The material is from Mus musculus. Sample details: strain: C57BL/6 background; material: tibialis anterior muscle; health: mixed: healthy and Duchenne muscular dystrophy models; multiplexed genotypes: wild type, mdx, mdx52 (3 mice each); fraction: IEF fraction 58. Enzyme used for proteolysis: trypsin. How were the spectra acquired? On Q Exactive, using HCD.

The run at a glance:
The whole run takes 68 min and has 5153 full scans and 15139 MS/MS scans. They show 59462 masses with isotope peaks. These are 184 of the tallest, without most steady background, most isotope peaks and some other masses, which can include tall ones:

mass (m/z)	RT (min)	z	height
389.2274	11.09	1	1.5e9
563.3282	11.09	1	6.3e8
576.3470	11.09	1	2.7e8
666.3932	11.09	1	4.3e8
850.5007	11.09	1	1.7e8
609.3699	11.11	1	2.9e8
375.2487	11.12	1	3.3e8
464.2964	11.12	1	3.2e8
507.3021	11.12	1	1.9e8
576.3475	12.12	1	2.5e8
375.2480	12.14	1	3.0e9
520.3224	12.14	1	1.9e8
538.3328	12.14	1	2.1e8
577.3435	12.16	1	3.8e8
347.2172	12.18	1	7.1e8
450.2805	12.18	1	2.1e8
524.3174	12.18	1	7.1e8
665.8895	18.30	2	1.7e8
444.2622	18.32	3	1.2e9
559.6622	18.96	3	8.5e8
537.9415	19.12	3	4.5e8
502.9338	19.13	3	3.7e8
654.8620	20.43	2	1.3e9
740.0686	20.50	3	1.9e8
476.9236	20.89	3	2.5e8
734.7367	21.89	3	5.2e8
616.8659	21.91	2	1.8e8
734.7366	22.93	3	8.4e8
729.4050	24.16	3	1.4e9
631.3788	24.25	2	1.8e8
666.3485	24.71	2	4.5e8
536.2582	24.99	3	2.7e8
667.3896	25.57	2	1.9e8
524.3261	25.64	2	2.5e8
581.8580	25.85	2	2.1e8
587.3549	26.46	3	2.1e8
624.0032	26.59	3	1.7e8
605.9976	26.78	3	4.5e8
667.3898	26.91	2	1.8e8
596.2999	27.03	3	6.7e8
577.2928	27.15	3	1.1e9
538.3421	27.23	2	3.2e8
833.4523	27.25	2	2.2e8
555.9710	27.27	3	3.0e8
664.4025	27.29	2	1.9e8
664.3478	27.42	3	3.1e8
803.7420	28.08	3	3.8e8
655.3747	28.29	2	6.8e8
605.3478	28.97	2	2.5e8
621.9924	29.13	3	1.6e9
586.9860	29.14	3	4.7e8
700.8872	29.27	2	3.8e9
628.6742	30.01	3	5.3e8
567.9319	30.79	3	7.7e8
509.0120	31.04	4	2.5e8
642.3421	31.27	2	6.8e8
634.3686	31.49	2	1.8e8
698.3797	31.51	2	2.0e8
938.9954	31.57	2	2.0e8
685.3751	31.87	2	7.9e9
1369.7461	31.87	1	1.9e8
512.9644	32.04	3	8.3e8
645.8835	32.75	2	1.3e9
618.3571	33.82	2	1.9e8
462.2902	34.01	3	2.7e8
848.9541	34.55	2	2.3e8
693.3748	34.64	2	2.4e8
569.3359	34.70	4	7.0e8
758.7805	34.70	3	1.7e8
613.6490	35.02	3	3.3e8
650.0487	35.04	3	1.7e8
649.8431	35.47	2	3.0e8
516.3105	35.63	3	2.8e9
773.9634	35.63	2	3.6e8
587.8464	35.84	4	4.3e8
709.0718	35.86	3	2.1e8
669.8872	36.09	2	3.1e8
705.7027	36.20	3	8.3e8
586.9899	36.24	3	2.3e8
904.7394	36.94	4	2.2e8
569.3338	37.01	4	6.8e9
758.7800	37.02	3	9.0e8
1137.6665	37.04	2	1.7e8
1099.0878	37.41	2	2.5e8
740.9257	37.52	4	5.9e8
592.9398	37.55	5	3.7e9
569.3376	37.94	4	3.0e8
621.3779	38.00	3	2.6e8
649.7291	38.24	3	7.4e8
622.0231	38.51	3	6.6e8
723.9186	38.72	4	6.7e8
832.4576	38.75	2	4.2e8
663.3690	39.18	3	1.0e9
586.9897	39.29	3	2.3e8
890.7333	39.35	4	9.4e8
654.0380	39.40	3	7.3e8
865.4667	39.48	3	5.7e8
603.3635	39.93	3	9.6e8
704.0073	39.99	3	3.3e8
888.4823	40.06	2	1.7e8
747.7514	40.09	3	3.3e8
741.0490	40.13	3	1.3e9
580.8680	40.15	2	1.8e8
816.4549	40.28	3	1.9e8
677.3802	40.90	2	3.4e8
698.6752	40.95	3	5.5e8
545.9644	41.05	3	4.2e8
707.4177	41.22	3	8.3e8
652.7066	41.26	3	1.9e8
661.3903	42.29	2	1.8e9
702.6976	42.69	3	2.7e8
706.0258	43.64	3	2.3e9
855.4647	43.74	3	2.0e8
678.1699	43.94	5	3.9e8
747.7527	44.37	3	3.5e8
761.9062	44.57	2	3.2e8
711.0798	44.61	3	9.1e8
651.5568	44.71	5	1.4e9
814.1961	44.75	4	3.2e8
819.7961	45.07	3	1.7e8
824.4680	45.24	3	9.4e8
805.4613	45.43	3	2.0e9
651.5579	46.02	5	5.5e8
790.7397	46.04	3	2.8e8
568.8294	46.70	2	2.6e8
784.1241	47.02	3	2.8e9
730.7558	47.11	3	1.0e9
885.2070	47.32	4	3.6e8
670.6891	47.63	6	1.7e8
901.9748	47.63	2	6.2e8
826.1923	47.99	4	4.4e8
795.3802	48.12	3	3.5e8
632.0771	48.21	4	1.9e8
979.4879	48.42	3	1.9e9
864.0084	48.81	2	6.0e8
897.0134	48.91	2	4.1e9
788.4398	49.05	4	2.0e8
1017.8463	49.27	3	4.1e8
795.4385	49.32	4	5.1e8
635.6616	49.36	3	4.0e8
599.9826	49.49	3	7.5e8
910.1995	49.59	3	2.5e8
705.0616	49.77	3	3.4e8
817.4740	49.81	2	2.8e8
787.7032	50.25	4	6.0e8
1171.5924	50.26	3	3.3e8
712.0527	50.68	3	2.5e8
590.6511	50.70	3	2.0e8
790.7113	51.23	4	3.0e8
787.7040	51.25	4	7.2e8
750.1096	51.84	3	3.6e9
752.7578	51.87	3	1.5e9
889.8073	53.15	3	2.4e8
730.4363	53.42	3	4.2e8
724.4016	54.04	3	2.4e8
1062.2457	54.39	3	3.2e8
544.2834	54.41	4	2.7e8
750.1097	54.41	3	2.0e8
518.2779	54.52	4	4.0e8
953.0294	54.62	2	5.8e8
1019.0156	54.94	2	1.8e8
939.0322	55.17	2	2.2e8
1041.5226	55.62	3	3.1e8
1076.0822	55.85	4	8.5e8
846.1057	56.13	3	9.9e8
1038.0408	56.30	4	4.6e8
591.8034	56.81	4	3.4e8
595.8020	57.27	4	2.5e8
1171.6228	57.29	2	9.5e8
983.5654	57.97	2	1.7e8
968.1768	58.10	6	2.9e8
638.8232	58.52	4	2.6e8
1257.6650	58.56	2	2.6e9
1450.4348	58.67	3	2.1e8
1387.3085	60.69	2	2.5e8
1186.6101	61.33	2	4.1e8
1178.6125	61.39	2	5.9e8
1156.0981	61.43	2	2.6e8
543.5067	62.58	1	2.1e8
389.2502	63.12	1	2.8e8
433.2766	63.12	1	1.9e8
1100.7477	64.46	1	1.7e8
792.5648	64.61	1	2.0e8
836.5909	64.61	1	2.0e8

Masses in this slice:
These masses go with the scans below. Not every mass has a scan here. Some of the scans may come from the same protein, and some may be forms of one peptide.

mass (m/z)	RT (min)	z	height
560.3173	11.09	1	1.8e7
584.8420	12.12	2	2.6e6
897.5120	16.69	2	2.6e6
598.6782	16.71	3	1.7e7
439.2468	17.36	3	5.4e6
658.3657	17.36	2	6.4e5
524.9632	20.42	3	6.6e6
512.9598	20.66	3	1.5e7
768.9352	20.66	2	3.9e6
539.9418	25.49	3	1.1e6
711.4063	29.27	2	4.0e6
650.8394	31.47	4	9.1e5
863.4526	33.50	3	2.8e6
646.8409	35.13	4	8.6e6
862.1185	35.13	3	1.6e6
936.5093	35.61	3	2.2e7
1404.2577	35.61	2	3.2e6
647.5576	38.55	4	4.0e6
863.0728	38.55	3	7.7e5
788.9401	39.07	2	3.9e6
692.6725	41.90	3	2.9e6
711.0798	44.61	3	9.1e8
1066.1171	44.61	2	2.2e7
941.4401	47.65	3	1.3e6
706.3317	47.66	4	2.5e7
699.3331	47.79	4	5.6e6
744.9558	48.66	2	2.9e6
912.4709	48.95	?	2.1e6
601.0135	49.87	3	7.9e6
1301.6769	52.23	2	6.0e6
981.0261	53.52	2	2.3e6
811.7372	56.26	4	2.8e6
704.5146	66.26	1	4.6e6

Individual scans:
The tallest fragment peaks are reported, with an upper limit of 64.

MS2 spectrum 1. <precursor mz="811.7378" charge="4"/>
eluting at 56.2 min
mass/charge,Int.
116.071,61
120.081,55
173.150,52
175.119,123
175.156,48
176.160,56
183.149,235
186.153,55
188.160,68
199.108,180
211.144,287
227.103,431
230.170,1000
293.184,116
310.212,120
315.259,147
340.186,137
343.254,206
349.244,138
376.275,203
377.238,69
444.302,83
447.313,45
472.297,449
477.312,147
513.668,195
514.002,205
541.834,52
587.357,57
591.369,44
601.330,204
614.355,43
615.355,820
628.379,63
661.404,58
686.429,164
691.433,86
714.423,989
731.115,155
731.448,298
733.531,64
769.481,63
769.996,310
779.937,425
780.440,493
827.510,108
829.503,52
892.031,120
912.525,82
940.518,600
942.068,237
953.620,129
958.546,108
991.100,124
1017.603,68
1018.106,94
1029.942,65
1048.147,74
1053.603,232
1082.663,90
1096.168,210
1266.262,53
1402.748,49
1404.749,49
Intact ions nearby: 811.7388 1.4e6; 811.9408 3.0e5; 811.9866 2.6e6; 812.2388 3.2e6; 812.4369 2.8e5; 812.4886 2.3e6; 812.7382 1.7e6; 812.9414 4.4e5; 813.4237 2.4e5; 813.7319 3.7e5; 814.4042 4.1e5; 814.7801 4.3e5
Putative peptide: [TMT6plex]-IEE[Methyl]VPELPLVVEDK[TMT6plex]VEGYK[TMT6plex]K[TMT6plex], probability 90%
Peak annotations:
- 183.149: internal LP-CO
- 199.108: internal PE-CO
- 211.144: internal LP
- 227.103: internal PE
- 230.170: tag ion
- 310.212: internal PLV
- 315.259: a1
- 340.186: internal E[Methyl]VP
- 343.254: b1
- 376.275: y1
- 444.302: a2
- 472.297: b2
- 477.312: y4++
- 513.668: y7+++
- 514.002: y7+++ iso1
- 541.834: y5++
- 587.357: a3
- 591.369: y6++
- 615.355: b3
- 686.429: a4
- 714.423: b4
- 731.115: y13+++
- 731.448: y13+++ iso1
- 733.531: y2
- 769.996: y7++
- 827.510: y8++
- 892.031: y9++
- 912.525: a6
- 940.518: b6
- 953.620: y4
- 991.100: y11++
- 1053.603: b7
- 1082.663: y5
- 1096.168: y13++

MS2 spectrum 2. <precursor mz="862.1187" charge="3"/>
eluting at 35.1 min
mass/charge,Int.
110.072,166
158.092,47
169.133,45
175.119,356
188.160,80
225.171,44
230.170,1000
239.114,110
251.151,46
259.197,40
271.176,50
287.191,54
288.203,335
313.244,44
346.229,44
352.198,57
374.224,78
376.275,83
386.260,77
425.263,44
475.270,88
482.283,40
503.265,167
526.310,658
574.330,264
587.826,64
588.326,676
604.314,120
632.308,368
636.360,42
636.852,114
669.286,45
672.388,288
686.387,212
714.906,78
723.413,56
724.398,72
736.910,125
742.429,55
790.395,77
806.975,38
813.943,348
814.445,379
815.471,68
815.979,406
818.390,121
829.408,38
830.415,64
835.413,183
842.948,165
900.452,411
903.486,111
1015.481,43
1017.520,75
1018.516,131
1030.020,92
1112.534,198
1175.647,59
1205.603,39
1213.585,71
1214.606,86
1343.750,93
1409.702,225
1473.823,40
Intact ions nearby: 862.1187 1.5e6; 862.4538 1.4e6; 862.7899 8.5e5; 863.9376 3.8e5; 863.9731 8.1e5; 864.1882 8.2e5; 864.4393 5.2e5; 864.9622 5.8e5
Putative peptide: [TMT6plex]-GSEEWK[TMT6plex]PVTPDATSDTHLR, probability 99%
Peak annotations:
- 110.072: imm(H)
- 158.092: y1-NH3
- 175.119: y1
- 230.170: tag ion
- 239.114: internal TH
- 251.151: internal HL
- 259.197: a1
- 271.176: y2-NH3
- 287.191: b1
- 288.203: y2
- 346.229: a2
- 352.198: internal THL
- 374.224: b2
- 425.263: y3
- 475.270: a3
- 503.265: b3
- 526.310: y4
- 588.326: b6++
- 604.314: a4
- 632.308: b4
- 636.852: b7++
- 686.387: b8++
- 736.910: b9++
- 790.395: a5
- 818.390: b5
- 829.408: y7
- 842.948: b11++
- 900.452: y8
- 1015.481: y9
- 1030.020: b15++
- 1112.534: y10
- 1175.647: b6
- 1213.585: y11
- 1409.702: y13

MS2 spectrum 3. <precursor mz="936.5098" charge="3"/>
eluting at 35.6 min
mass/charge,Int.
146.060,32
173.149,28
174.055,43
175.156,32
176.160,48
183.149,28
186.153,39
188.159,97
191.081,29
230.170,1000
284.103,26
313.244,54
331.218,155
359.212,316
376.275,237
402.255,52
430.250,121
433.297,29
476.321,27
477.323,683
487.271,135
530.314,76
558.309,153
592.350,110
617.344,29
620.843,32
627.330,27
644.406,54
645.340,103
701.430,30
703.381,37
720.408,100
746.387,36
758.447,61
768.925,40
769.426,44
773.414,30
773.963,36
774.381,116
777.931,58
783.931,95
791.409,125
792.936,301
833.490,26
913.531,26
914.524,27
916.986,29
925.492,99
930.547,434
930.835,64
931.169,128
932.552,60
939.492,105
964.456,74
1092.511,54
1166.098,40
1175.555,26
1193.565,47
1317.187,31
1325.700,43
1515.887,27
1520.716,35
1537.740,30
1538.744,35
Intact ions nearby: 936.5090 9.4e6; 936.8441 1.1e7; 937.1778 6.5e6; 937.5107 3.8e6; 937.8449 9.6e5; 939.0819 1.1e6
Putative peptide: [TMT6plex]-EAGASEW[Trp->Kynurenin]QTVNNK[TMT6plex]PIQDTK[TMT6plex], probability 90%
Peak annotations:
- 230.170: tag ion
- 331.218: a1
- 359.212: b1
- 376.275: y1
- 402.255: a2
- 430.250: b2
- 477.323: y2
- 487.271: b3
- 530.314: a4
- 558.309: b4
- 592.350: y3
- 617.344: a5
- 627.330: b5-H2O
- 644.406: y7++
- 645.340: b5
- 701.430: y8++
- 703.381: y4-NH3
- 720.408: y4
- 746.387: a6
- 758.447: y9++
- 774.381: b6
- 833.490: y5
- 930.547: y6
- 930.835: precursor-NH3+++
- 931.169: precursor-NH3+++ iso1
- 939.492: b13++
- 964.456: b7
- 1092.511: b8
- 1166.098: b17++
- 1175.555: b9-H2O
- 1193.565: b9
- 1515.887: y9
- 1520.716: b12

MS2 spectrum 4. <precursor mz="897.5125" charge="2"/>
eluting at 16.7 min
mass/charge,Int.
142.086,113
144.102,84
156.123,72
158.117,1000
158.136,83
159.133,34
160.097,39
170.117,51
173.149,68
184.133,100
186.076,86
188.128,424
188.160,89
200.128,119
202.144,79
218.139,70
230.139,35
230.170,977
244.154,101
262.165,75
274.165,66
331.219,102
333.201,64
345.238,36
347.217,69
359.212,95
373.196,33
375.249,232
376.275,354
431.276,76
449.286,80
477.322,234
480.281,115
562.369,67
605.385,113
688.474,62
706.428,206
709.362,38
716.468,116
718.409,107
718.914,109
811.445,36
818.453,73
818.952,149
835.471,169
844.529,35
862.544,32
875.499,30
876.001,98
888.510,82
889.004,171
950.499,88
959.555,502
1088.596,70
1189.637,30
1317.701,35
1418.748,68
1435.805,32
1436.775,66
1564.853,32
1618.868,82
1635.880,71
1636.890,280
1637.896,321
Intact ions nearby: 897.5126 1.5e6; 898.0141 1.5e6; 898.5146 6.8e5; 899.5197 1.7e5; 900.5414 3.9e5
Putative peptide: [TMT6plex]-EK[TMT6plex]QDETQTK[TMT6plex], probability 99%
Peak annotations:
- 230.170: tag ion
- 331.219: a1
- 359.212: b1
- 376.275: y1
- 477.322: y2
- 480.281: b4++
- 605.385: y3
- 688.474: a2
- 706.428: y4
- 716.468: b2
- 718.409: y8++
- 718.914: y8++ iso1
- 835.471: y5
- 844.529: b3
- 888.510: precursor-H2O++
- 889.004: precursor-NH3++
- 950.499: y6
- 959.555: b4
- 1088.596: b5
- 1189.637: b6
- 1317.701: b7
- 1418.748: b8
- 1435.805: y8

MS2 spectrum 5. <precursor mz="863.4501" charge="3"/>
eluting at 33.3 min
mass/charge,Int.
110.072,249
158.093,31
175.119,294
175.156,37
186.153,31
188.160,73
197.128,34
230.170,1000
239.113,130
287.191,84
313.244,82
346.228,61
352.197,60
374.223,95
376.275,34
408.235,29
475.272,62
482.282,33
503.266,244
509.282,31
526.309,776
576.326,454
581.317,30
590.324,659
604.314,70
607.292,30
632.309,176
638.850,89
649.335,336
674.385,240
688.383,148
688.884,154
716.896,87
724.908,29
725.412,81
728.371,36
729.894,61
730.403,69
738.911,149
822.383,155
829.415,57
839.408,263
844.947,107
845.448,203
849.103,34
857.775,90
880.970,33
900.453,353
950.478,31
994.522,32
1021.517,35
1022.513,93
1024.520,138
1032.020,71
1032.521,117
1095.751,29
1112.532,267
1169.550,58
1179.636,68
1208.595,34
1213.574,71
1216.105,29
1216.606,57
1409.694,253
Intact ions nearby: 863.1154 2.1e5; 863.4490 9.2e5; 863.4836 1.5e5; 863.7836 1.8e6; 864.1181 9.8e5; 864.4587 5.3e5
Relative to scan 2, the neutral mass is about 3.99 Da heavier. Recurring here: scan 2's b4, y1, y4, y7, y8, y10, y11 and y13. Moved by the same mass, divided by the ion's charge: that scan's b5 to 822.383, b6 to 1179.636, b6++ to 590.324, b7++ to 638.850, b8++ to 688.383.
Putative peptide: [TMT6plex]-GSEEW[Trp->Kynurenin]K[TMT6plex]PVTPDATSDTHLR, probability 90%
Peak annotations:
- 110.072: imm(H)
- 158.093: y1-NH3
- 175.119: y1
- 197.128: internal PV
- 230.170: tag ion
- 239.113: internal TH
- 287.191: b1
- 346.228: a2
- 352.197: internal THL
- 374.223: b2
- 408.235: y3-NH3
- 475.272: a3
- 503.266: b3
- 509.282: y4-NH3
- 526.309: y4
- 581.317: b6-H2O++
- 590.324: b6++
- 604.314: a4
- 607.292: y11++
- 632.309: b4
- 638.850: b7++
- 688.383: b8++
- 688.884: b8++ iso1
- 728.371: y6
- 738.911: b9++
- 822.383: b5
- 829.415: y7
- 844.947: b11++
- 845.448: b11++ iso1
- 857.775: precursor-NH3+++
- 900.453: y8
- 1032.020: b15++
- 1032.521: b15++ iso1
- 1112.532: y10
- 1179.636: b6
- 1213.574: y11
- 1409.694: y13

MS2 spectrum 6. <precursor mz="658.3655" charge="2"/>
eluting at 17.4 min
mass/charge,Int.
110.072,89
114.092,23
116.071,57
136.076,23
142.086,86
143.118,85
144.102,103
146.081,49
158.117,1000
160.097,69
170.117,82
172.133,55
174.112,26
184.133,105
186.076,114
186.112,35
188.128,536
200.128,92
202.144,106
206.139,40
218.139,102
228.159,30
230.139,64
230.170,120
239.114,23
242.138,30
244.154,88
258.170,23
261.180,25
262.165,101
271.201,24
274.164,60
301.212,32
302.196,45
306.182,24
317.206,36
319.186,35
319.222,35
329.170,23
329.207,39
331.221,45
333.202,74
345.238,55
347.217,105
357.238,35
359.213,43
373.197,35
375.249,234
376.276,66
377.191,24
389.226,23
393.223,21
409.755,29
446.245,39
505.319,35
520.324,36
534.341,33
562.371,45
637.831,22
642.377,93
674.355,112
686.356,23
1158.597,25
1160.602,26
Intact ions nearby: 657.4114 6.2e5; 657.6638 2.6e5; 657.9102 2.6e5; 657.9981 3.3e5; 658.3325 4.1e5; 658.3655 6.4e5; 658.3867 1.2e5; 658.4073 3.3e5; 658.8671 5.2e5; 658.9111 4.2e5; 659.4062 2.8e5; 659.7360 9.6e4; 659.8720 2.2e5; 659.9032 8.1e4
Putative peptide: [TMT6plex]-ESIDHEK[TMT6plex], probability 90%
Peak annotations:
- 110.072: imm(H)
- 230.170: tag ion
- 331.221: a1
- 359.213: b1
- 376.276: y1
- 446.245: b2
- 505.319: y2
- 642.377: y3
- 674.355: b4

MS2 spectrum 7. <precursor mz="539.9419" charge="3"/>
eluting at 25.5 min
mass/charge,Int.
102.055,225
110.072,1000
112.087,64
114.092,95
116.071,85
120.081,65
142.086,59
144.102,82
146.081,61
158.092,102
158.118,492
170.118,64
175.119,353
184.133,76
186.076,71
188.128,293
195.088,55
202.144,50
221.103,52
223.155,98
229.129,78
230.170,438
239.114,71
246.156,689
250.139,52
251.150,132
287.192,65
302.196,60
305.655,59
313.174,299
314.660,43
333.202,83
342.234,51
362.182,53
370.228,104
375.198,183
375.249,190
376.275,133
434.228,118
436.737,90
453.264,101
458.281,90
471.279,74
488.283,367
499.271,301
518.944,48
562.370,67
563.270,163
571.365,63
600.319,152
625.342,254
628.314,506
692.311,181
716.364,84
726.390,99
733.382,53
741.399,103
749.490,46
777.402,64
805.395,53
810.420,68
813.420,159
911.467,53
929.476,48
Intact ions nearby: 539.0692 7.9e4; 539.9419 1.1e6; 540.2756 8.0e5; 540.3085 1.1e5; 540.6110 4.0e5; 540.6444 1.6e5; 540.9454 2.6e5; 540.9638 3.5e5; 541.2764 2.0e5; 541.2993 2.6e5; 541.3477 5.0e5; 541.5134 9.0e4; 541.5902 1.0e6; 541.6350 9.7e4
Putative peptide: [TMT6plex]-GM[Oxidation]EELSTHLEAR, probability 99%
Peak annotations:
- 102.055: imm(E)
- 110.072: imm(H)
- 112.087: imm(R-NH3)
- 158.092: y1-NH3
- 175.119: y1
- 221.103: internal TH-H2O
- 223.155: internal HL-CO
- 229.129: y2-NH3
- 230.170: tag ion
- 239.114: internal TH
- 246.156: y2
- 251.150: internal HL
- 287.192: b1
- 313.174: y5++
- 370.228: b2-CH4SO
- 375.198: y3
- 434.228: b2
- 488.283: y4
- 499.271: b3-CH4SO
- 563.270: b3
- 625.342: y5
- 628.314: b4-CH4SO
- 692.311: b4
- 726.390: y6
- 741.399: b5-CH4SO
- 777.402: a5
- 805.395: b5
- 813.420: y7
- 929.476: b7-CH4SO

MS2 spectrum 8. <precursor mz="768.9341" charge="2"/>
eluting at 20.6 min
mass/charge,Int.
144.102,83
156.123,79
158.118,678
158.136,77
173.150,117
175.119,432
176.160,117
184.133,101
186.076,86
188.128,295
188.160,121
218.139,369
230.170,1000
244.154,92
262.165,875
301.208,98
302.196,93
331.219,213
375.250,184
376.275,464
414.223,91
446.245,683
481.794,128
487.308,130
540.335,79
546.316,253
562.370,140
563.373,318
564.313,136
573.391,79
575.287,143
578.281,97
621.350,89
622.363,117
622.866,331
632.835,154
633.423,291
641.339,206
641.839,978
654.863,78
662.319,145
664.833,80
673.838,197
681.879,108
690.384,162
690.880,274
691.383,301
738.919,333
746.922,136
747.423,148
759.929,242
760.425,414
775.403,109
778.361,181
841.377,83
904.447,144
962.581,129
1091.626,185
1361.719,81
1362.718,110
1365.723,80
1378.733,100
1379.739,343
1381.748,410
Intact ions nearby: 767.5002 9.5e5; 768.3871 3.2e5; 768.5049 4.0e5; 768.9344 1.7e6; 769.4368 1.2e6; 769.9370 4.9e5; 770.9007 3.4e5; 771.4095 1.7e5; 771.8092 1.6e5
Putative peptide: [TMT6plex]-TDESIETK[TMT6plex]R, probability 99%
Peak annotations:
- 175.119: y1
- 230.170: tag ion
- 331.219: b1
- 446.245: b2
- 481.794: y6++
- 546.316: y7++
- 575.287: b3
- 633.423: y3
- 662.319: b4
- 681.879: b8++
- 759.929: precursor-H2O++
- 760.425: precursor-NH3++
- 775.403: b5
- 904.447: b6
- 962.581: y6
- 1091.626: y7

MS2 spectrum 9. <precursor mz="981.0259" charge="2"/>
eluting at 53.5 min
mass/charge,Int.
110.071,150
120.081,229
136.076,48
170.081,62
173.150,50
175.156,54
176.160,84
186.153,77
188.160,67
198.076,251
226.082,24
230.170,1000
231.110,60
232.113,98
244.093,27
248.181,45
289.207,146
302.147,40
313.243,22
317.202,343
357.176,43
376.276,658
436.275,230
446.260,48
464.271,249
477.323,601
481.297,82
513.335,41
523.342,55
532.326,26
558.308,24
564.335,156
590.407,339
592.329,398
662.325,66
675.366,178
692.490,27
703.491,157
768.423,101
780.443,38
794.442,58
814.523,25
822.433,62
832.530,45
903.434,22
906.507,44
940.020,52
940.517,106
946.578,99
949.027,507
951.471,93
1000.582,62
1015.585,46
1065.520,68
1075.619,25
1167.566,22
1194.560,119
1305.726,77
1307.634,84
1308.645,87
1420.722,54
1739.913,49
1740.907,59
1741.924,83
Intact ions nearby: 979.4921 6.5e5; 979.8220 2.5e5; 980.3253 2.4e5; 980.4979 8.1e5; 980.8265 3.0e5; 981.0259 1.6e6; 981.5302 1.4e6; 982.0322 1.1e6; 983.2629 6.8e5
Putative peptide: [TMT6plex]-SFQM[Oxidation]FENEIITK[TMT6plex], probability 99%
Peak annotations:
- 120.081: imm(F)
- 226.082: internal EN-H2O
- 230.170: tag ion
- 244.093: internal EN
- 289.207: a1
- 317.202: b1
- 357.176: internal NEI
- 376.276: y1
- 436.275: a2
- 446.260: b2-H2O
- 464.271: b2
- 477.323: y2
- 564.335: a3
- 590.407: y3
- 592.329: b3
- 675.366: b4-CH4SO
- 703.491: y4
- 814.523: y5-H2O
- 822.433: b5-CH4SO
- 832.530: y5
- 946.578: y6
- 949.027: precursor-CH4SO++
- 951.471: b6-CH4SO
- 1065.520: b7-CH4SO
- 1075.619: y7
- 1194.560: b8-CH4SO
- 1305.726: y9-CH4SO
- 1420.722: b10-CH4SO

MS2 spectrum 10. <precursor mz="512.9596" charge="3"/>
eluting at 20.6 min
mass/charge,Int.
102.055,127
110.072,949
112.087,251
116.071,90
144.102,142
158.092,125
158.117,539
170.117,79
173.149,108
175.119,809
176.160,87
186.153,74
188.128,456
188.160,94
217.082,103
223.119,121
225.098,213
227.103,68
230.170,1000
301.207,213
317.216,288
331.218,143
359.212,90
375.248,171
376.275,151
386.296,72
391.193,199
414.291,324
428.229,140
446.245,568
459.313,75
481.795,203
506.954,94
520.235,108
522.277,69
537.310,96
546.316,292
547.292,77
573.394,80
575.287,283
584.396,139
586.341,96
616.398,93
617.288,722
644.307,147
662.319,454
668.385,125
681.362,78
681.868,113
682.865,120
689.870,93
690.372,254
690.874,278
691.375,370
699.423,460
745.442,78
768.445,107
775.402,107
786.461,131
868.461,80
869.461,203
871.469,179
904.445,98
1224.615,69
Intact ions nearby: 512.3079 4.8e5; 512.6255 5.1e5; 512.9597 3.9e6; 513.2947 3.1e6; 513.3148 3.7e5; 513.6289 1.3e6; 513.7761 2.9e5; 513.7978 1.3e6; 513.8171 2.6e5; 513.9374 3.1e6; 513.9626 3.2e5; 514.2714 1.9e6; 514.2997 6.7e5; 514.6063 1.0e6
Same neutral mass as scan 8, at another charge and at about the same time. The peaks in common include that scan's b2, b3, b4, b5, b6, y1, y6++ and y7++.
Putative peptide: [TMT6plex]-TDESIETK[TMT6plex]R, probability 99%
Peak annotations:
- 102.055: imm(E)
- 112.087: imm(R-NH3)
- 158.092: y1-NH3
- 175.119: y1
- 230.170: tag ion
- 317.216: y3++
- 331.218: b1
- 446.245: b2
- 481.795: y6++
- 506.954: precursor-H2O+++
- 537.310: y7-H2O++
- 546.316: y7++
- 547.292: a3
- 575.287: b3
- 616.398: y3-NH3
- 644.307: b4-H2O
- 662.319: b4
- 745.442: y4-NH3
- 775.402: b5
- 904.445: b6
Probable second peptide in the scan: [TMT6plex]-ALVADSHPESER (3+), giving y3 391.193, b2 414.291, y4 520.235, b4 584.396, y5 617.288, b5 699.423, b6 786.461

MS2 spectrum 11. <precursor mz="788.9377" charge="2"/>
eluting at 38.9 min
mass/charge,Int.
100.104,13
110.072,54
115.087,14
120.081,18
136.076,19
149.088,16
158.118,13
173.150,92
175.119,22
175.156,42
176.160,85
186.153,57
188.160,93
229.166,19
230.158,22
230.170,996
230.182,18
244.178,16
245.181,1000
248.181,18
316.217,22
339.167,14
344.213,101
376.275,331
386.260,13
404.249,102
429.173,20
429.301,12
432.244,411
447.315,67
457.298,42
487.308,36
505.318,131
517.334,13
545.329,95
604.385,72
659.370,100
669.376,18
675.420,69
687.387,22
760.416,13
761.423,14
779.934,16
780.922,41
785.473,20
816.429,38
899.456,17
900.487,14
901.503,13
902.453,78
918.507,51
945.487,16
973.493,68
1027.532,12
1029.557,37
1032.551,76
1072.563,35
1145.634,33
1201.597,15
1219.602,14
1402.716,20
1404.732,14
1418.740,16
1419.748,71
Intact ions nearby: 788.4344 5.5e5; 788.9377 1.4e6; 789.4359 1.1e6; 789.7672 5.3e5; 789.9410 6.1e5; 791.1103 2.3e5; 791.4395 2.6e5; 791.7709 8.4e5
Putative peptide: [TMT6plex]-W[Oxidation]LNENAVEK[TMT6plex], probability 90%
Peak annotations:
- 230.170: tag ion
- 376.275: y1
- 404.249: a1
- 429.173: internal NENA
- 432.244: b1
- 487.308: y2-H2O
- 505.318: y2
- 517.334: a2
- 545.329: b2
- 604.385: y3
- 659.370: b3
- 675.420: y4
- 779.934: precursor-H2O++
- 902.453: b5
- 918.507: y6
- 973.493: b6
- 1032.551: y7
- 1072.563: b7
- 1145.634: y8
- 1201.597: b8

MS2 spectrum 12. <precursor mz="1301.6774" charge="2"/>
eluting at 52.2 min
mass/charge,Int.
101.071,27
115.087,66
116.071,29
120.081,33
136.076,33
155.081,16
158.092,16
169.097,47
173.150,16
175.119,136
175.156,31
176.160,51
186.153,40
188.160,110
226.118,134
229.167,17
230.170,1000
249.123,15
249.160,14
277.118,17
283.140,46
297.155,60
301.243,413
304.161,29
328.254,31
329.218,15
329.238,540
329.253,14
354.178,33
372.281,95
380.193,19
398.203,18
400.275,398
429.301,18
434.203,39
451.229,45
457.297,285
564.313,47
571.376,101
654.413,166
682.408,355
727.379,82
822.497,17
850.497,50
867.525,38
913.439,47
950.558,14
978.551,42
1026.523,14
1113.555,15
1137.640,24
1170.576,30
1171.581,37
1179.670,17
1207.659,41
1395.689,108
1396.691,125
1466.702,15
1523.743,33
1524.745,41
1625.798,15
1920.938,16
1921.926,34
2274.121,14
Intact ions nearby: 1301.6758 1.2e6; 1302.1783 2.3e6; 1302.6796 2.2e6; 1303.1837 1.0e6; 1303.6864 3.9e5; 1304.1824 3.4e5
Putative peptide: [TMT6plex]-VAGPQPAQTGAPQGSLGEYLFER, probability 99%
Peak annotations:
- 101.071: imm(Q)
- 120.081: imm(F)
- 136.076: imm(Y)
- 155.081: internal GP
- 158.092: y1-NH3
- 169.097: internal PA
- 175.119: y1
- 226.118: internal PQ
- 230.170: tag ion
- 249.123: internal FE-CO
- 277.118: internal FE
- 283.140: internal GPQ
- 297.155: internal QPA
- 301.243: a1
- 304.161: y2
- 329.238: b1
- 354.178: internal AGPQ
- 372.281: a2
- 380.193: internal GPQP
- 398.203: internal PAQT
- 400.275: b2
- 429.301: a3
- 434.203: y3-NH3
- 451.229: y3
- 457.297: b3
- 564.313: y4
- 654.413: a5
- 682.408: b5
- 727.379: y5
- 822.497: a7
- 850.497: b7
- 913.439: y7
- 950.558: a8
- 978.551: b8
- 1026.523: y8
- 1113.555: y9
- 1170.576: y10
- 1171.581: y10 iso1
- 1179.670: a11
- 1207.659: b11
- 1395.689: y12
- 1396.691: y12 iso1
- 1523.743: y14
- 1524.745: y14 iso1
- 1920.938: y18
- 1921.926: y18 iso1
- 2274.121: y22

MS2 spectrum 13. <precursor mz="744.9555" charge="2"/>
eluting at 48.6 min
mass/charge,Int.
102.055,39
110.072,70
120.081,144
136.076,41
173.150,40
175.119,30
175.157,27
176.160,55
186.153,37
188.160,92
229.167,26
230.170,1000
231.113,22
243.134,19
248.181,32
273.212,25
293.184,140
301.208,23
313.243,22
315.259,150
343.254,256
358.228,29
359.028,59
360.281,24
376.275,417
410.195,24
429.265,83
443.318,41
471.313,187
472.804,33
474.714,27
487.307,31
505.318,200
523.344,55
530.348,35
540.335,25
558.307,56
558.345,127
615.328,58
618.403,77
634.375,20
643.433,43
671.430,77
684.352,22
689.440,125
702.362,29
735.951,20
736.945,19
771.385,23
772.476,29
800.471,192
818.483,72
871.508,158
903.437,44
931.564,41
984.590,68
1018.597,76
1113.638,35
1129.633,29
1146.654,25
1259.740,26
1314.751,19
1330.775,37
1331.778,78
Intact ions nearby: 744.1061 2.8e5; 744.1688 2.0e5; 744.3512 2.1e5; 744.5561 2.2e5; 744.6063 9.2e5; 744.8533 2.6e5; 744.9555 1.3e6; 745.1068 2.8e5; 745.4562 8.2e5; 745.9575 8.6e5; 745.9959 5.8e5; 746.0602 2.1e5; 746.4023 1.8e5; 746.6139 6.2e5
Putative peptide: [TMT6plex]-LQSLEAIEK[TMT6plex], probability 99%
Peak annotations:
- 102.055: imm(E)
- 230.170: tag ion
- 243.134: internal LE
- 315.259: a1
- 343.254: b1
- 376.275: y1
- 443.318: a2
- 471.313: b2
- 487.307: y2-H2O
- 505.318: y2
- 530.348: a3
- 540.335: b3-H2O
- 558.345: b3
- 618.403: y3
- 643.433: a4
- 671.430: b4
- 689.440: y4
- 735.951: precursor-H2O++
- 772.476: a5
- 800.471: b5
- 818.483: y5
- 871.508: b6
- 931.564: y6
- 984.590: b7
- 1018.597: y7
- 1113.638: b8
- 1129.633: y8-NH3
- 1146.654: y8

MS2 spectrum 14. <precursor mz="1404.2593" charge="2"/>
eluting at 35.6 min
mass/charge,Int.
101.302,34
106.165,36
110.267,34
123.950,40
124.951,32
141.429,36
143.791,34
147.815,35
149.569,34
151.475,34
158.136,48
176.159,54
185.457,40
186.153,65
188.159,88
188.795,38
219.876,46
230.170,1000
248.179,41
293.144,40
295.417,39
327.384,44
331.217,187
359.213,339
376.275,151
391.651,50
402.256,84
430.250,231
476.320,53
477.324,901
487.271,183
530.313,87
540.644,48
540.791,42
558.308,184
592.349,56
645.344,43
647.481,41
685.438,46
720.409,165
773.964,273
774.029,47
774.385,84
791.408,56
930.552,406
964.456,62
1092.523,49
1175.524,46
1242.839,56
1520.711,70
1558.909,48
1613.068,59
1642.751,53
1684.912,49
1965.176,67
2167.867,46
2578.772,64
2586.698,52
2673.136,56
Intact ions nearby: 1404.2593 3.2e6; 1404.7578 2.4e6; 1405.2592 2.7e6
The same neutral mass as scan 3, in a different charge state and at about the same time. Recurring here: that scan's b7, b8, b12, y1, y2, y3, y4 and y6.
Putative peptide: [TMT6plex]-EAGASEW[Trp->Kynurenin]QTVNNK[TMT6plex]PIQDTK[TMT6plex], probability 90%
Peak annotations:
- 230.170: tag ion
- 331.217: a1
- 359.213: b1
- 376.275: y1
- 402.256: a2
- 430.250: b2
- 477.324: y2
- 487.271: b3
- 530.313: a4
- 558.308: b4
- 592.349: y3
- 645.344: b5
- 720.409: y4
- 774.385: b6
- 930.552: y6
- 964.456: b7
- 1092.523: b8
- 1520.711: b12

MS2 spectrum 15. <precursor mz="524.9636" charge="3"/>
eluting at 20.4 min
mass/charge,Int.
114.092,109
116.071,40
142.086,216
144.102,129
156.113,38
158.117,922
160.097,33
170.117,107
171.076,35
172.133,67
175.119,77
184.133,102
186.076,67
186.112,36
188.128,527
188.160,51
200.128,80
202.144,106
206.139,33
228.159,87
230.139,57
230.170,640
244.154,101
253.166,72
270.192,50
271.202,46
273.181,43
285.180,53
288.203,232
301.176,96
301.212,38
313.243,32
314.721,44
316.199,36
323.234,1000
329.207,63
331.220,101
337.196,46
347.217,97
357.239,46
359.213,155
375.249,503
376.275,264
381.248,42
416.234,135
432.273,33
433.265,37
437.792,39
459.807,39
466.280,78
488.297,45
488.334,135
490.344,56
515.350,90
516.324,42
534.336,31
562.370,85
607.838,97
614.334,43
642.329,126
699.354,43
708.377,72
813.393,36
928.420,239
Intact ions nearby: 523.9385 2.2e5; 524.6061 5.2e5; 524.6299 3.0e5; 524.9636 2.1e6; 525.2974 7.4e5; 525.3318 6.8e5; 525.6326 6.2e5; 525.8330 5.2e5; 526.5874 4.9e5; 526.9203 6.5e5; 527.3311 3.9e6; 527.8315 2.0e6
Putative peptide: [TMT6plex]-EGPEGNDIRK[TMT6plex], probability 99%
Peak annotations:
- 230.170: tag ion
- 314.721: y3-NH3++
- 323.234: y3++
- 331.220: a1
- 359.213: b1
- 376.275: y1
- 416.234: b2
- 466.280: y6++
- 515.350: y2-NH3
- 607.838: y9++
- 614.334: a4
- 642.329: b4
- 699.354: b5
- 813.393: b6
- 928.420: b7

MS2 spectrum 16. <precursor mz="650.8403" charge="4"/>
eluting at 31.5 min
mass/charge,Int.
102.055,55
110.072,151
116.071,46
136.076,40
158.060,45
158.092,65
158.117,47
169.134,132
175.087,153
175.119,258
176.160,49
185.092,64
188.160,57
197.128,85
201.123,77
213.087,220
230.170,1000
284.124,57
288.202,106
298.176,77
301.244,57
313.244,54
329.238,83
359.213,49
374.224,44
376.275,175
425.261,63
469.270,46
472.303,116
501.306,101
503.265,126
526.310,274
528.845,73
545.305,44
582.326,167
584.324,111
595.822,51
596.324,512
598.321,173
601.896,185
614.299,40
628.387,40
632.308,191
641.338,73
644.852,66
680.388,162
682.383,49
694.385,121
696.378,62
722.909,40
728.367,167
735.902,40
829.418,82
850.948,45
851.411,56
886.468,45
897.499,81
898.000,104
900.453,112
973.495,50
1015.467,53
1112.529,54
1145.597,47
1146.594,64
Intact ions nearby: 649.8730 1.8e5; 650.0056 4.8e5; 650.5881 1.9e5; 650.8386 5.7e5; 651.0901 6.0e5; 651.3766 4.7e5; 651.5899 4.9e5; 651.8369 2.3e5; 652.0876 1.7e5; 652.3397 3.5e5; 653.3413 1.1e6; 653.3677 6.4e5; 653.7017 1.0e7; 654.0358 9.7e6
Compared with scan 2, this peptide measures about 16.00 Da heavier. The peaks in common include scan 2's b4, y1, y2, y3, y4, y7, y8 and y10. Shifted by that mass, divided by the ion's charge: scan 2's b6++ to 596.324, b7++ to 644.852, b8++ to 694.385, b11++ to 850.948.
Putative peptide: [TMT6plex]-GSEEW[Oxidation]K[TMT6plex]PVTPDATSDTHLR, probability 90%
Peak annotations:
- 102.055: imm(E)
- 110.072: imm(H)
- 158.092: y1-NH3
- 175.119: y1
- 230.170: tag ion
- 284.124: internal PDA
- 288.202: y2
- 298.176: internal PVT
- 374.224: b2
- 425.261: y3
- 503.265: b3
- 526.310: y4
- 596.324: b6++
- 614.299: b4-H2O
- 632.308: b4
- 641.338: y5
- 644.852: b7++
- 694.385: b8++
- 728.367: y6
- 735.902: b9-H2O++
- 829.418: y7
- 850.948: b11++
- 886.468: b12++
- 900.453: y8
- 1112.529: y10

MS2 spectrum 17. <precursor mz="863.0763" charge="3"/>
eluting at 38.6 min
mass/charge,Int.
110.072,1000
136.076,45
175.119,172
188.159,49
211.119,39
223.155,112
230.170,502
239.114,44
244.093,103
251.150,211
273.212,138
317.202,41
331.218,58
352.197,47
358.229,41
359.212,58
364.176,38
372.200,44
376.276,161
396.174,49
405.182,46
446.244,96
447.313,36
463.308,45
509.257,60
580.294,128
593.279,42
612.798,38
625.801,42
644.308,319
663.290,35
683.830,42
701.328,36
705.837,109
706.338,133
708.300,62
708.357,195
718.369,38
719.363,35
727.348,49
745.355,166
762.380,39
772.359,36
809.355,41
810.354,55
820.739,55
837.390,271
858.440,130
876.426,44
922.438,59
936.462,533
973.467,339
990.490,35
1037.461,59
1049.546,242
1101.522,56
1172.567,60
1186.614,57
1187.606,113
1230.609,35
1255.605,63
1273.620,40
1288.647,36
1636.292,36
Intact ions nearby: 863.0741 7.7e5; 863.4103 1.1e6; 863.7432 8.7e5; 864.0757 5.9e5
Putative peptide: [TMT6plex]-ESM[Oxidation]DTIDQATHLVEQAHNM[Oxidation]R, probability 99%
Peak annotations:
- 110.072: imm(H)
- 175.119: y1
- 230.170: tag ion
- 331.218: a1
- 352.197: internal THL
- 359.212: b1
- 372.200: y3-CH4SO
- 446.244: b2
- 509.257: y4-CH4SO
- 580.294: y5-CH4SO
- 593.279: b3
- 625.801: y10++
- 644.308: b4-CH4SO
- 708.300: b4
- 708.357: y6-CH4SO
- 745.355: b5-CH4SO
- 772.359: y6
- 809.355: b5
- 837.390: y7-CH4SO
- 858.440: b6-CH4SO
- 922.438: b6
- 936.462: y8-CH4SO
- 973.467: b7-CH4SO
- 1037.461: b7
- 1049.546: y9-CH4SO
- 1101.522: b8-CH4SO
- 1172.567: b9-CH4SO

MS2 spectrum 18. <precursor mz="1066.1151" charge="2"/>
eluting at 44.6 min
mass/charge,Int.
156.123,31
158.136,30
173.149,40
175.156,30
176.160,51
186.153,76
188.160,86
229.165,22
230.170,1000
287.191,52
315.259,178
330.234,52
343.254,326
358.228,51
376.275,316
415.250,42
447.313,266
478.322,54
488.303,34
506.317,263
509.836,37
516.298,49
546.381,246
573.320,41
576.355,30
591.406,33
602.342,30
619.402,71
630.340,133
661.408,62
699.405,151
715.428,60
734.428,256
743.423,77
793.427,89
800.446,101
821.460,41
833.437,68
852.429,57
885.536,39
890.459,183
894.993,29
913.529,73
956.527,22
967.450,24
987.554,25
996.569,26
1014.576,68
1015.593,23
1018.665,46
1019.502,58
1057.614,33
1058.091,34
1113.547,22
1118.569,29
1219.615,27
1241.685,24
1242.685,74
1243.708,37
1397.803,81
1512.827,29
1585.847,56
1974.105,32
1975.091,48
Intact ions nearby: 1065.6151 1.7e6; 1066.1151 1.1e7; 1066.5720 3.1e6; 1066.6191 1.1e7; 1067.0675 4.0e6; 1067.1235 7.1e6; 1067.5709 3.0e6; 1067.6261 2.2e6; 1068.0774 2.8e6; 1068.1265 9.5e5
Putative peptide: [TMT6plex]-LYIDSYEK[TMT6plex]DVAK[TMT6plex], probability 99%
Peak annotations:
- 230.170: tag ion
- 315.259: a1
- 343.254: b1
- 376.275: y1
- 447.313: y2
- 478.322: a2
- 488.303: b2-H2O
- 506.317: b2
- 546.381: y3
- 591.406: a3
- 619.402: b3
- 661.408: y4
- 699.405: y8++
- 734.428: b4
- 793.427: b9++
- 821.460: b5
- 894.993: y11++
- 1018.665: y5
- 1397.803: y8
- 1512.827: y9
- 1585.847: b9
Probable second peptide in the scan: [TMT6plex]-GAGTGGLGLTVEGPC[Carbamidomethyl]EAK[TMT6plex] (2+), giving b2 358.228, b3 415.250, b4 516.298, b5 573.320, y3 576.355, b6 630.340, b7 743.423, b8 800.446, y5 833.437, y6 890.459, b9 913.529, b10 1014.576, y7 1019.502, y8 1118.569, y9 1219.615, b12 1242.685

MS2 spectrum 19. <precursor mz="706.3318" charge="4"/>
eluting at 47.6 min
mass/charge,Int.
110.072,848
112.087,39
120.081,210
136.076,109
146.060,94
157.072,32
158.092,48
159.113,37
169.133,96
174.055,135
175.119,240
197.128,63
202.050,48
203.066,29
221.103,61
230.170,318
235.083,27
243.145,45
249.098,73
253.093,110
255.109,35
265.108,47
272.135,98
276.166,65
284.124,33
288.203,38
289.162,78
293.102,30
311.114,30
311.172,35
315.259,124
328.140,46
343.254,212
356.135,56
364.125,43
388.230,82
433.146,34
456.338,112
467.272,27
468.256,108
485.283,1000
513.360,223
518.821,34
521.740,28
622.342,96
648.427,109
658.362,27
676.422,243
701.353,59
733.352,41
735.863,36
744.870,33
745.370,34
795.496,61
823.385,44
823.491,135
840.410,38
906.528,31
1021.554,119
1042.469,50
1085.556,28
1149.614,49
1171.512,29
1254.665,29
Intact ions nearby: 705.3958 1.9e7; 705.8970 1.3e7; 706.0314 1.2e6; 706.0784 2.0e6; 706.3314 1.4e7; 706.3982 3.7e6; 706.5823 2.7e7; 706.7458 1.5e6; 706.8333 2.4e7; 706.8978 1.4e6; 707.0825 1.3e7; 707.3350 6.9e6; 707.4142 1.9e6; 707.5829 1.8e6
Putative peptide: [TMT6plex]-ILGYFM[Oxidation]DQHDSVESDW[Dioxidation]HPVNR, probability 90%
Peak annotations:
- 110.072: imm(H)
- 112.087: imm(R-NH3)
- 120.081: imm(F)
- 136.076: imm(Y)
- 158.092: y1-NH3
- 169.133: internal PV-CO
- 175.119: y1
- 197.128: internal PV
- 203.066: internal DS
- 230.170: tag ion
- 243.145: y4++
- 253.093: internal HD
- 272.135: y2-NH3
- 289.162: y2
- 311.172: internal PVN
- 315.259: a1
- 328.140: internal W[Dioxidation]H-CO
- 343.254: b1
- 356.135: internal W[Dioxidation]H
- 388.230: y3
- 456.338: b2
- 467.272: y4-H2O
- 468.256: y4-NH3
- 485.283: y4
- 513.360: b3
- 521.740: y8++
- 622.342: y5
- 648.427: a4
- 676.422: b4
- 733.352: b10++
- 795.496: a5
- 823.385: y6-NH3
- 823.491: b5
- 840.410: y6
- 906.528: b6-CH4SO
- 1021.554: b7-CH4SO
- 1042.469: y8
- 1085.556: b7
- 1149.614: b8-CH4SO
- 1171.512: y9

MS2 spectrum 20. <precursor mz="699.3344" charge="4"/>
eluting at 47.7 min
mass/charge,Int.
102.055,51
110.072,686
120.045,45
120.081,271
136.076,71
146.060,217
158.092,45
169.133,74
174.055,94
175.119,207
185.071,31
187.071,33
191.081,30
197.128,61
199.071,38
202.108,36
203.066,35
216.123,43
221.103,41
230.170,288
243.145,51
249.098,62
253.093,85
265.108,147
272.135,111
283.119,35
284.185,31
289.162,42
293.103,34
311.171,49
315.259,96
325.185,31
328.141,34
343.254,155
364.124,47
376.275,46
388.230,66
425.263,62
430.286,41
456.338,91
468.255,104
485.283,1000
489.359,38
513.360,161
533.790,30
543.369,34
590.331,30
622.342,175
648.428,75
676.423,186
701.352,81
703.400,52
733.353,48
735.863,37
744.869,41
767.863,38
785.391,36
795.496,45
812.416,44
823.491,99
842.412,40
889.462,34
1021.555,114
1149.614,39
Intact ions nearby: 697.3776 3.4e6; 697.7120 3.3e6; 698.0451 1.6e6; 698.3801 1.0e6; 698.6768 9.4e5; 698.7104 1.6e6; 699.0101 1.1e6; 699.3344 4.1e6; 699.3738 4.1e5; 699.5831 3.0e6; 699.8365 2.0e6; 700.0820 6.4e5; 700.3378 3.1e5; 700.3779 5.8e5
Against scan 19, the neutral mass is about 27.99 Da lighter. Recurring here: scan 19's b5, b10++, y1, y2, y3, y4, y4++ and y5. Shifted by that mass: that scan's y6 to 812.416.
Putative peptide: [TMT6plex]-ILGYFM[Oxidation]DQHDSVESDW[Trp->Kynurenin]HPVNR, probability 80%; or [TMT6plex]-ILGYFMDQH[Oxidation]DSVESDW[Trp->Kynurenin]HPVNR, probability 5%
Peak annotations for the first candidate:
- 102.055: imm(E)
- 110.072: imm(H)
- 120.081: imm(F)
- 136.076: imm(Y)
- 158.092: y1-NH3
- 169.133: internal PV-CO
- 175.119: y1
- 197.128: internal PV
- 203.066: internal DS
- 230.170: tag ion
- 243.145: y4++
- 253.093: internal HD
- 272.135: y2-NH3
- 289.162: y2
- 311.171: internal PVN
- 315.259: a1
- 328.141: internal W[Trp->Kynurenin]H
- 343.254: b1
- 388.230: y3
- 456.338: b2
- 468.255: y4-NH3
- 485.283: y4
- 513.360: b3
- 622.342: y5
- 648.428: a4
- 676.423: b4
- 733.353: b10++
- 767.863: b11-H2O++
- 795.496: a5
- 812.416: y6
- 823.491: b5
- 1021.555: b7-CH4SO
- 1149.614: b8-CH4SO

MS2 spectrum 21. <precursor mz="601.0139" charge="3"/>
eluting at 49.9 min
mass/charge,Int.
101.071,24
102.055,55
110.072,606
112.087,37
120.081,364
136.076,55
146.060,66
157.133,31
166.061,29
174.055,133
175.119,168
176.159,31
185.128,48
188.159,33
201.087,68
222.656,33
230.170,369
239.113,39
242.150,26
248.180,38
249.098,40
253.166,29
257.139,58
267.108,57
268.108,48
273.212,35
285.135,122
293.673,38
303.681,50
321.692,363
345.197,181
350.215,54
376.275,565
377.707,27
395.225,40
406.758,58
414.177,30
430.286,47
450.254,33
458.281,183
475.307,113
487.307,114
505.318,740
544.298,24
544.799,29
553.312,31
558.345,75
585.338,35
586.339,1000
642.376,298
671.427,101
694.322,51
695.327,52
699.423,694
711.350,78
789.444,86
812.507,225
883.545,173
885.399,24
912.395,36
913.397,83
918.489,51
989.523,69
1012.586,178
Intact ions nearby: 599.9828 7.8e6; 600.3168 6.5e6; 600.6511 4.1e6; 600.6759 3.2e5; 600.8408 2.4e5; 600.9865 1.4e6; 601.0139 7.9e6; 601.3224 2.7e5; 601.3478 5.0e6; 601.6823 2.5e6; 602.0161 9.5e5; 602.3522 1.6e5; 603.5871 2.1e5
Putative peptide: [TMT6plex]-DLQILAEFHEK[TMT6plex], probability 99%
Peak annotations:
- 101.071: imm(Q)
- 102.055: imm(E)
- 110.072: imm(H)
- 120.081: imm(F)
- 157.133: internal LA-CO
- 185.128: internal LA
- 201.087: internal AE
- 230.170: tag ion
- 239.113: internal HE-CO
- 242.150: internal LQ
- 249.098: internal HE-H2O
- 253.166: y2++
- 257.139: internal FH-CO
- 267.108: internal HE
- 285.135: internal FH
- 321.692: y3++
- 345.197: b1
- 376.275: y1
- 395.225: y4++
- 414.177: internal EFH
- 430.286: a2
- 458.281: b2
- 487.307: y2-H2O
- 505.318: y2
- 558.345: a3
- 586.339: b3
- 642.376: y3
- 671.427: a4
- 699.423: b4
- 789.444: y4
- 812.507: b5
- 883.545: b6
- 918.489: y5
- 989.523: y6
- 1012.586: b7

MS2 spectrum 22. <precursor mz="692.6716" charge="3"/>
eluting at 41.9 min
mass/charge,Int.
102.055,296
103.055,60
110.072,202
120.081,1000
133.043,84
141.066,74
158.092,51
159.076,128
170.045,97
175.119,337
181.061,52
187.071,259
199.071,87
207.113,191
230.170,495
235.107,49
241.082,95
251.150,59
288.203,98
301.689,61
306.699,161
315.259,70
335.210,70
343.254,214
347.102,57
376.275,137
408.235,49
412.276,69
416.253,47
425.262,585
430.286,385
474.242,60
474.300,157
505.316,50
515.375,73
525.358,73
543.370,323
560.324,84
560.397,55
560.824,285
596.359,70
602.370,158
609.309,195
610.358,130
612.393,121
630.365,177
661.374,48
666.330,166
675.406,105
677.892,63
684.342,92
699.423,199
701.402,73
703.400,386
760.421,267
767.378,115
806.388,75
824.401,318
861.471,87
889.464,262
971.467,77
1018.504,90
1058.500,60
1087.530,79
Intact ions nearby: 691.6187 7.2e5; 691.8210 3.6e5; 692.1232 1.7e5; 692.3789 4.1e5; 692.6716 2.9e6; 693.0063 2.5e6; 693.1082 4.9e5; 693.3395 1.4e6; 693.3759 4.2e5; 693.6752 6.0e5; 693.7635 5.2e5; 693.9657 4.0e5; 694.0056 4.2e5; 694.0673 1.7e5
Putative peptide: [TMT6plex]-LSLC[Carbamidomethyl]GEESFGTGSD[Dehydrated]HIR, probability 65%; or [TMT6plex]-LSLC[Carbamidomethyl]GEESFGTGS[Dehydrated]DHIR, probability 20%
Peak annotations for the first candidate:
- 102.055: imm(E)
- 110.072: imm(H)
- 120.081: imm(F)
- 133.043: imm(C(cam))
- 141.066: internal GT-H2O
- 158.092: y1-NH3
- 159.076: internal GT
- 175.119: y1
- 187.071: internal GE
- 207.113: internal SF-CO
- 230.170: tag ion
- 235.107: internal SF
- 251.150: internal HI
- 288.203: y2
- 315.259: a1
- 343.254: b1
- 347.102: internal C[Carbamidomethyl]GE
- 408.235: y3-NH3
- 412.276: b2-H2O
- 425.262: y3
- 430.286: b2
- 515.375: a3
- 525.358: b3-H2O
- 543.370: b3
- 609.309: y5
- 666.330: y6
- 675.406: a4
- 703.400: b4
- 760.421: b5
- 767.378: y7
- 806.388: y8-H2O
- 824.401: y8
- 861.471: a6
- 889.464: b6
- 971.467: y9
- 1018.504: b7
- 1058.500: y10
- 1087.530: b8-H2O

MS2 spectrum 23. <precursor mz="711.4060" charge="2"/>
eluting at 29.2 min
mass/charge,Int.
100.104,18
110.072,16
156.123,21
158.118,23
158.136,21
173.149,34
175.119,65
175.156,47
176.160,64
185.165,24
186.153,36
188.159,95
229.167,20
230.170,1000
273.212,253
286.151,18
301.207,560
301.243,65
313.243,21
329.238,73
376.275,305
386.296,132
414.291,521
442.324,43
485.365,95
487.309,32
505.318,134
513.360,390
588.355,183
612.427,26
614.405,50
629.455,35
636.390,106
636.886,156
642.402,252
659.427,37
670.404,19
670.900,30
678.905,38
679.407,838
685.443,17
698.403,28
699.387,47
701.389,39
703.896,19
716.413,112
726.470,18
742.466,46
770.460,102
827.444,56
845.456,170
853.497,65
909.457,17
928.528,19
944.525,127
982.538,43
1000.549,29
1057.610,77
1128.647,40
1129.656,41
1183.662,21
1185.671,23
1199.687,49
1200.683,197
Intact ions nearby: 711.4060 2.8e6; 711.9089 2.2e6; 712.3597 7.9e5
Putative peptide: [TMT6plex]-ALVEQM[Oxidation]EK[TMT6plex], probability 99%
Peak annotations:
- 230.170: tag ion
- 273.212: a1
- 301.207: b1
- 376.275: y1
- 386.296: a2
- 414.291: b2
- 485.365: a3
- 487.309: y2-H2O
- 505.318: y2
- 513.360: b3
- 588.355: y3-CH4SO
- 614.405: a4
- 642.402: b4
- 679.407: precursor-CH4SO++
- 716.413: y4-CH4SO
- 742.466: a5
- 770.460: b5
- 845.456: y5-CH4SO
- 853.497: b6-CH4SO
- 909.457: y5
- 944.525: y6-CH4SO
- 982.538: b7-CH4SO
- 1057.610: y7-CH4SO

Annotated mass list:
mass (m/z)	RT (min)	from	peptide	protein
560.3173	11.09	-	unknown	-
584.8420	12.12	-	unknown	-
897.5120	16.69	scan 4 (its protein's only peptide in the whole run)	[TMT6plex]-EK[TMT6plex]QDETQTK[TMT6plex]	Ctnna1 (rests on one peptide)
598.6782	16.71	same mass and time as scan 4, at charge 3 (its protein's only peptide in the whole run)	[TMT6plex]-EK[TMT6plex]QDETQTK[TMT6plex]	Ctnna1 (rests on one peptide)
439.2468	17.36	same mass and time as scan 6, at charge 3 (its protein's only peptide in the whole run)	[TMT6plex]-ESIDHEK[TMT6plex]	Rps6ka3 (rests on one peptide)
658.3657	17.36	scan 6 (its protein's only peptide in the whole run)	[TMT6plex]-ESIDHEK[TMT6plex]	Rps6ka3 (rests on one peptide)
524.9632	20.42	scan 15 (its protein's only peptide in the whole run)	[TMT6plex]-EGPEGNDIRK[TMT6plex]	Ampd3 (rests on one peptide)
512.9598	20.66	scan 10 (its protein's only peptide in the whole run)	[TMT6plex]-TDESIETK[TMT6plex]R	Sdhaf2 (rests on one peptide)
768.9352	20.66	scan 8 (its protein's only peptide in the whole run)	[TMT6plex]-TDESIETK[TMT6plex]R	Sdhaf2 (rests on one peptide)
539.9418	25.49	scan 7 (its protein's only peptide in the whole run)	[TMT6plex]-GM[Oxidation]EELSTHLEAR	Syne2 (rests on one peptide)
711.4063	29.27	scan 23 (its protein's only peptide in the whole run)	[TMT6plex]-ALVEQM[Oxidation]EK[TMT6plex]	Birc6 (rests on one peptide)
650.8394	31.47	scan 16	[TMT6plex]-GSEEW[Oxidation]K[TMT6plex]PVTPDATSDTHLR	Myom3
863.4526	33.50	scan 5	[TMT6plex]-GSEEW[Trp->Kynurenin]K[TMT6plex]PVTPDATSDTHLR	Myom3
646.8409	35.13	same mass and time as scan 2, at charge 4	[TMT6plex]-GSEEWK[TMT6plex]PVTPDATSDTHLR	Myom3
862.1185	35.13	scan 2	[TMT6plex]-GSEEWK[TMT6plex]PVTPDATSDTHLR	Myom3
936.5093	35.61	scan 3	[TMT6plex]-EAGASEW[Trp->Kynurenin]QTVNNK[TMT6plex]PIQDTK[TMT6plex]	Myom3
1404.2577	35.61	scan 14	[TMT6plex]-EAGASEW[Trp->Kynurenin]QTVNNK[TMT6plex]PIQDTK[TMT6plex]	Myom3
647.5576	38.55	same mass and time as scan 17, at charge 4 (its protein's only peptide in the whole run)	[TMT6plex]-ESM[Oxidation]DTIDQATHLVEQAHNM[Oxidation]R	Lama4 (rests on one peptide)
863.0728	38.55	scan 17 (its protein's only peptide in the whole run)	[TMT6plex]-ESM[Oxidation]DTIDQATHLVEQAHNM[Oxidation]R	Lama4 (rests on one peptide)
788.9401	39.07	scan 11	[TMT6plex]-W[Oxidation]LNENAVEK[TMT6plex]	Ahcy
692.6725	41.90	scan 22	[TMT6plex]-LSLC[Carbamidomethyl]GEESFGTGSD[Dehydrated]HIR (site uncertain)	Pgm1
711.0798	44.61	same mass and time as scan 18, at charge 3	[TMT6plex]-LYIDSYEK[TMT6plex]DVAK[TMT6plex]	Pgm1
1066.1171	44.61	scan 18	[TMT6plex]-LYIDSYEK[TMT6plex]DVAK[TMT6plex]	Pgm1
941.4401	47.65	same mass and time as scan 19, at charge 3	[TMT6plex]-ILGYFM[Oxidation]DQHDSVESDW[Dioxidation]HPVNR	Myom3
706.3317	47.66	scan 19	[TMT6plex]-ILGYFM[Oxidation]DQHDSVESDW[Dioxidation]HPVNR	Myom3
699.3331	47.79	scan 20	[TMT6plex]-ILGYFM[Oxidation]DQHDSVESDW[Trp->Kynurenin]HPVNR (site uncertain)	Myom3
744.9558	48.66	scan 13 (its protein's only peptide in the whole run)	[TMT6plex]-LQSLEAIEK[TMT6plex]	Filip1l (rests on one peptide)
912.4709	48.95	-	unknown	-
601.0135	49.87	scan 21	[TMT6plex]-DLQILAEFHEK[TMT6plex]	Serpina3k (or a close relative)
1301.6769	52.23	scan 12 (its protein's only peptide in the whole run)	[TMT6plex]-VAGPQPAQTGAPQGSLGEYLFER	Ftl1 (rests on one peptide)
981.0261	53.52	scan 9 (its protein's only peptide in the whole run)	[TMT6plex]-SFQM[Oxidation]FENEIITK[TMT6plex]	Dock1 (rests on one peptide)
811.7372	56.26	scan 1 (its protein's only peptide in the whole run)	[TMT6plex]-IEE[Methyl]VPELPLVVEDK[TMT6plex]VEGYK[TMT6plex]K[TMT6plex]	Rpl4 (rests on one peptide)
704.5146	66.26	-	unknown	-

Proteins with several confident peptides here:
- Scans 2, 3, 5, 14, 16, 19 and 20: 3 peptides of Myomesin-3 (Myom3, A2ABU4). These scans cover residues 641-659, 733-753 and 846-864 of its 1439 residues.
- Scans 18 and 22: 2 peptides of Phosphoglucomutase-1 (Pgm1, Q9D0F9). These scans cover residues 371-387 and 516-527 of its 562 residues.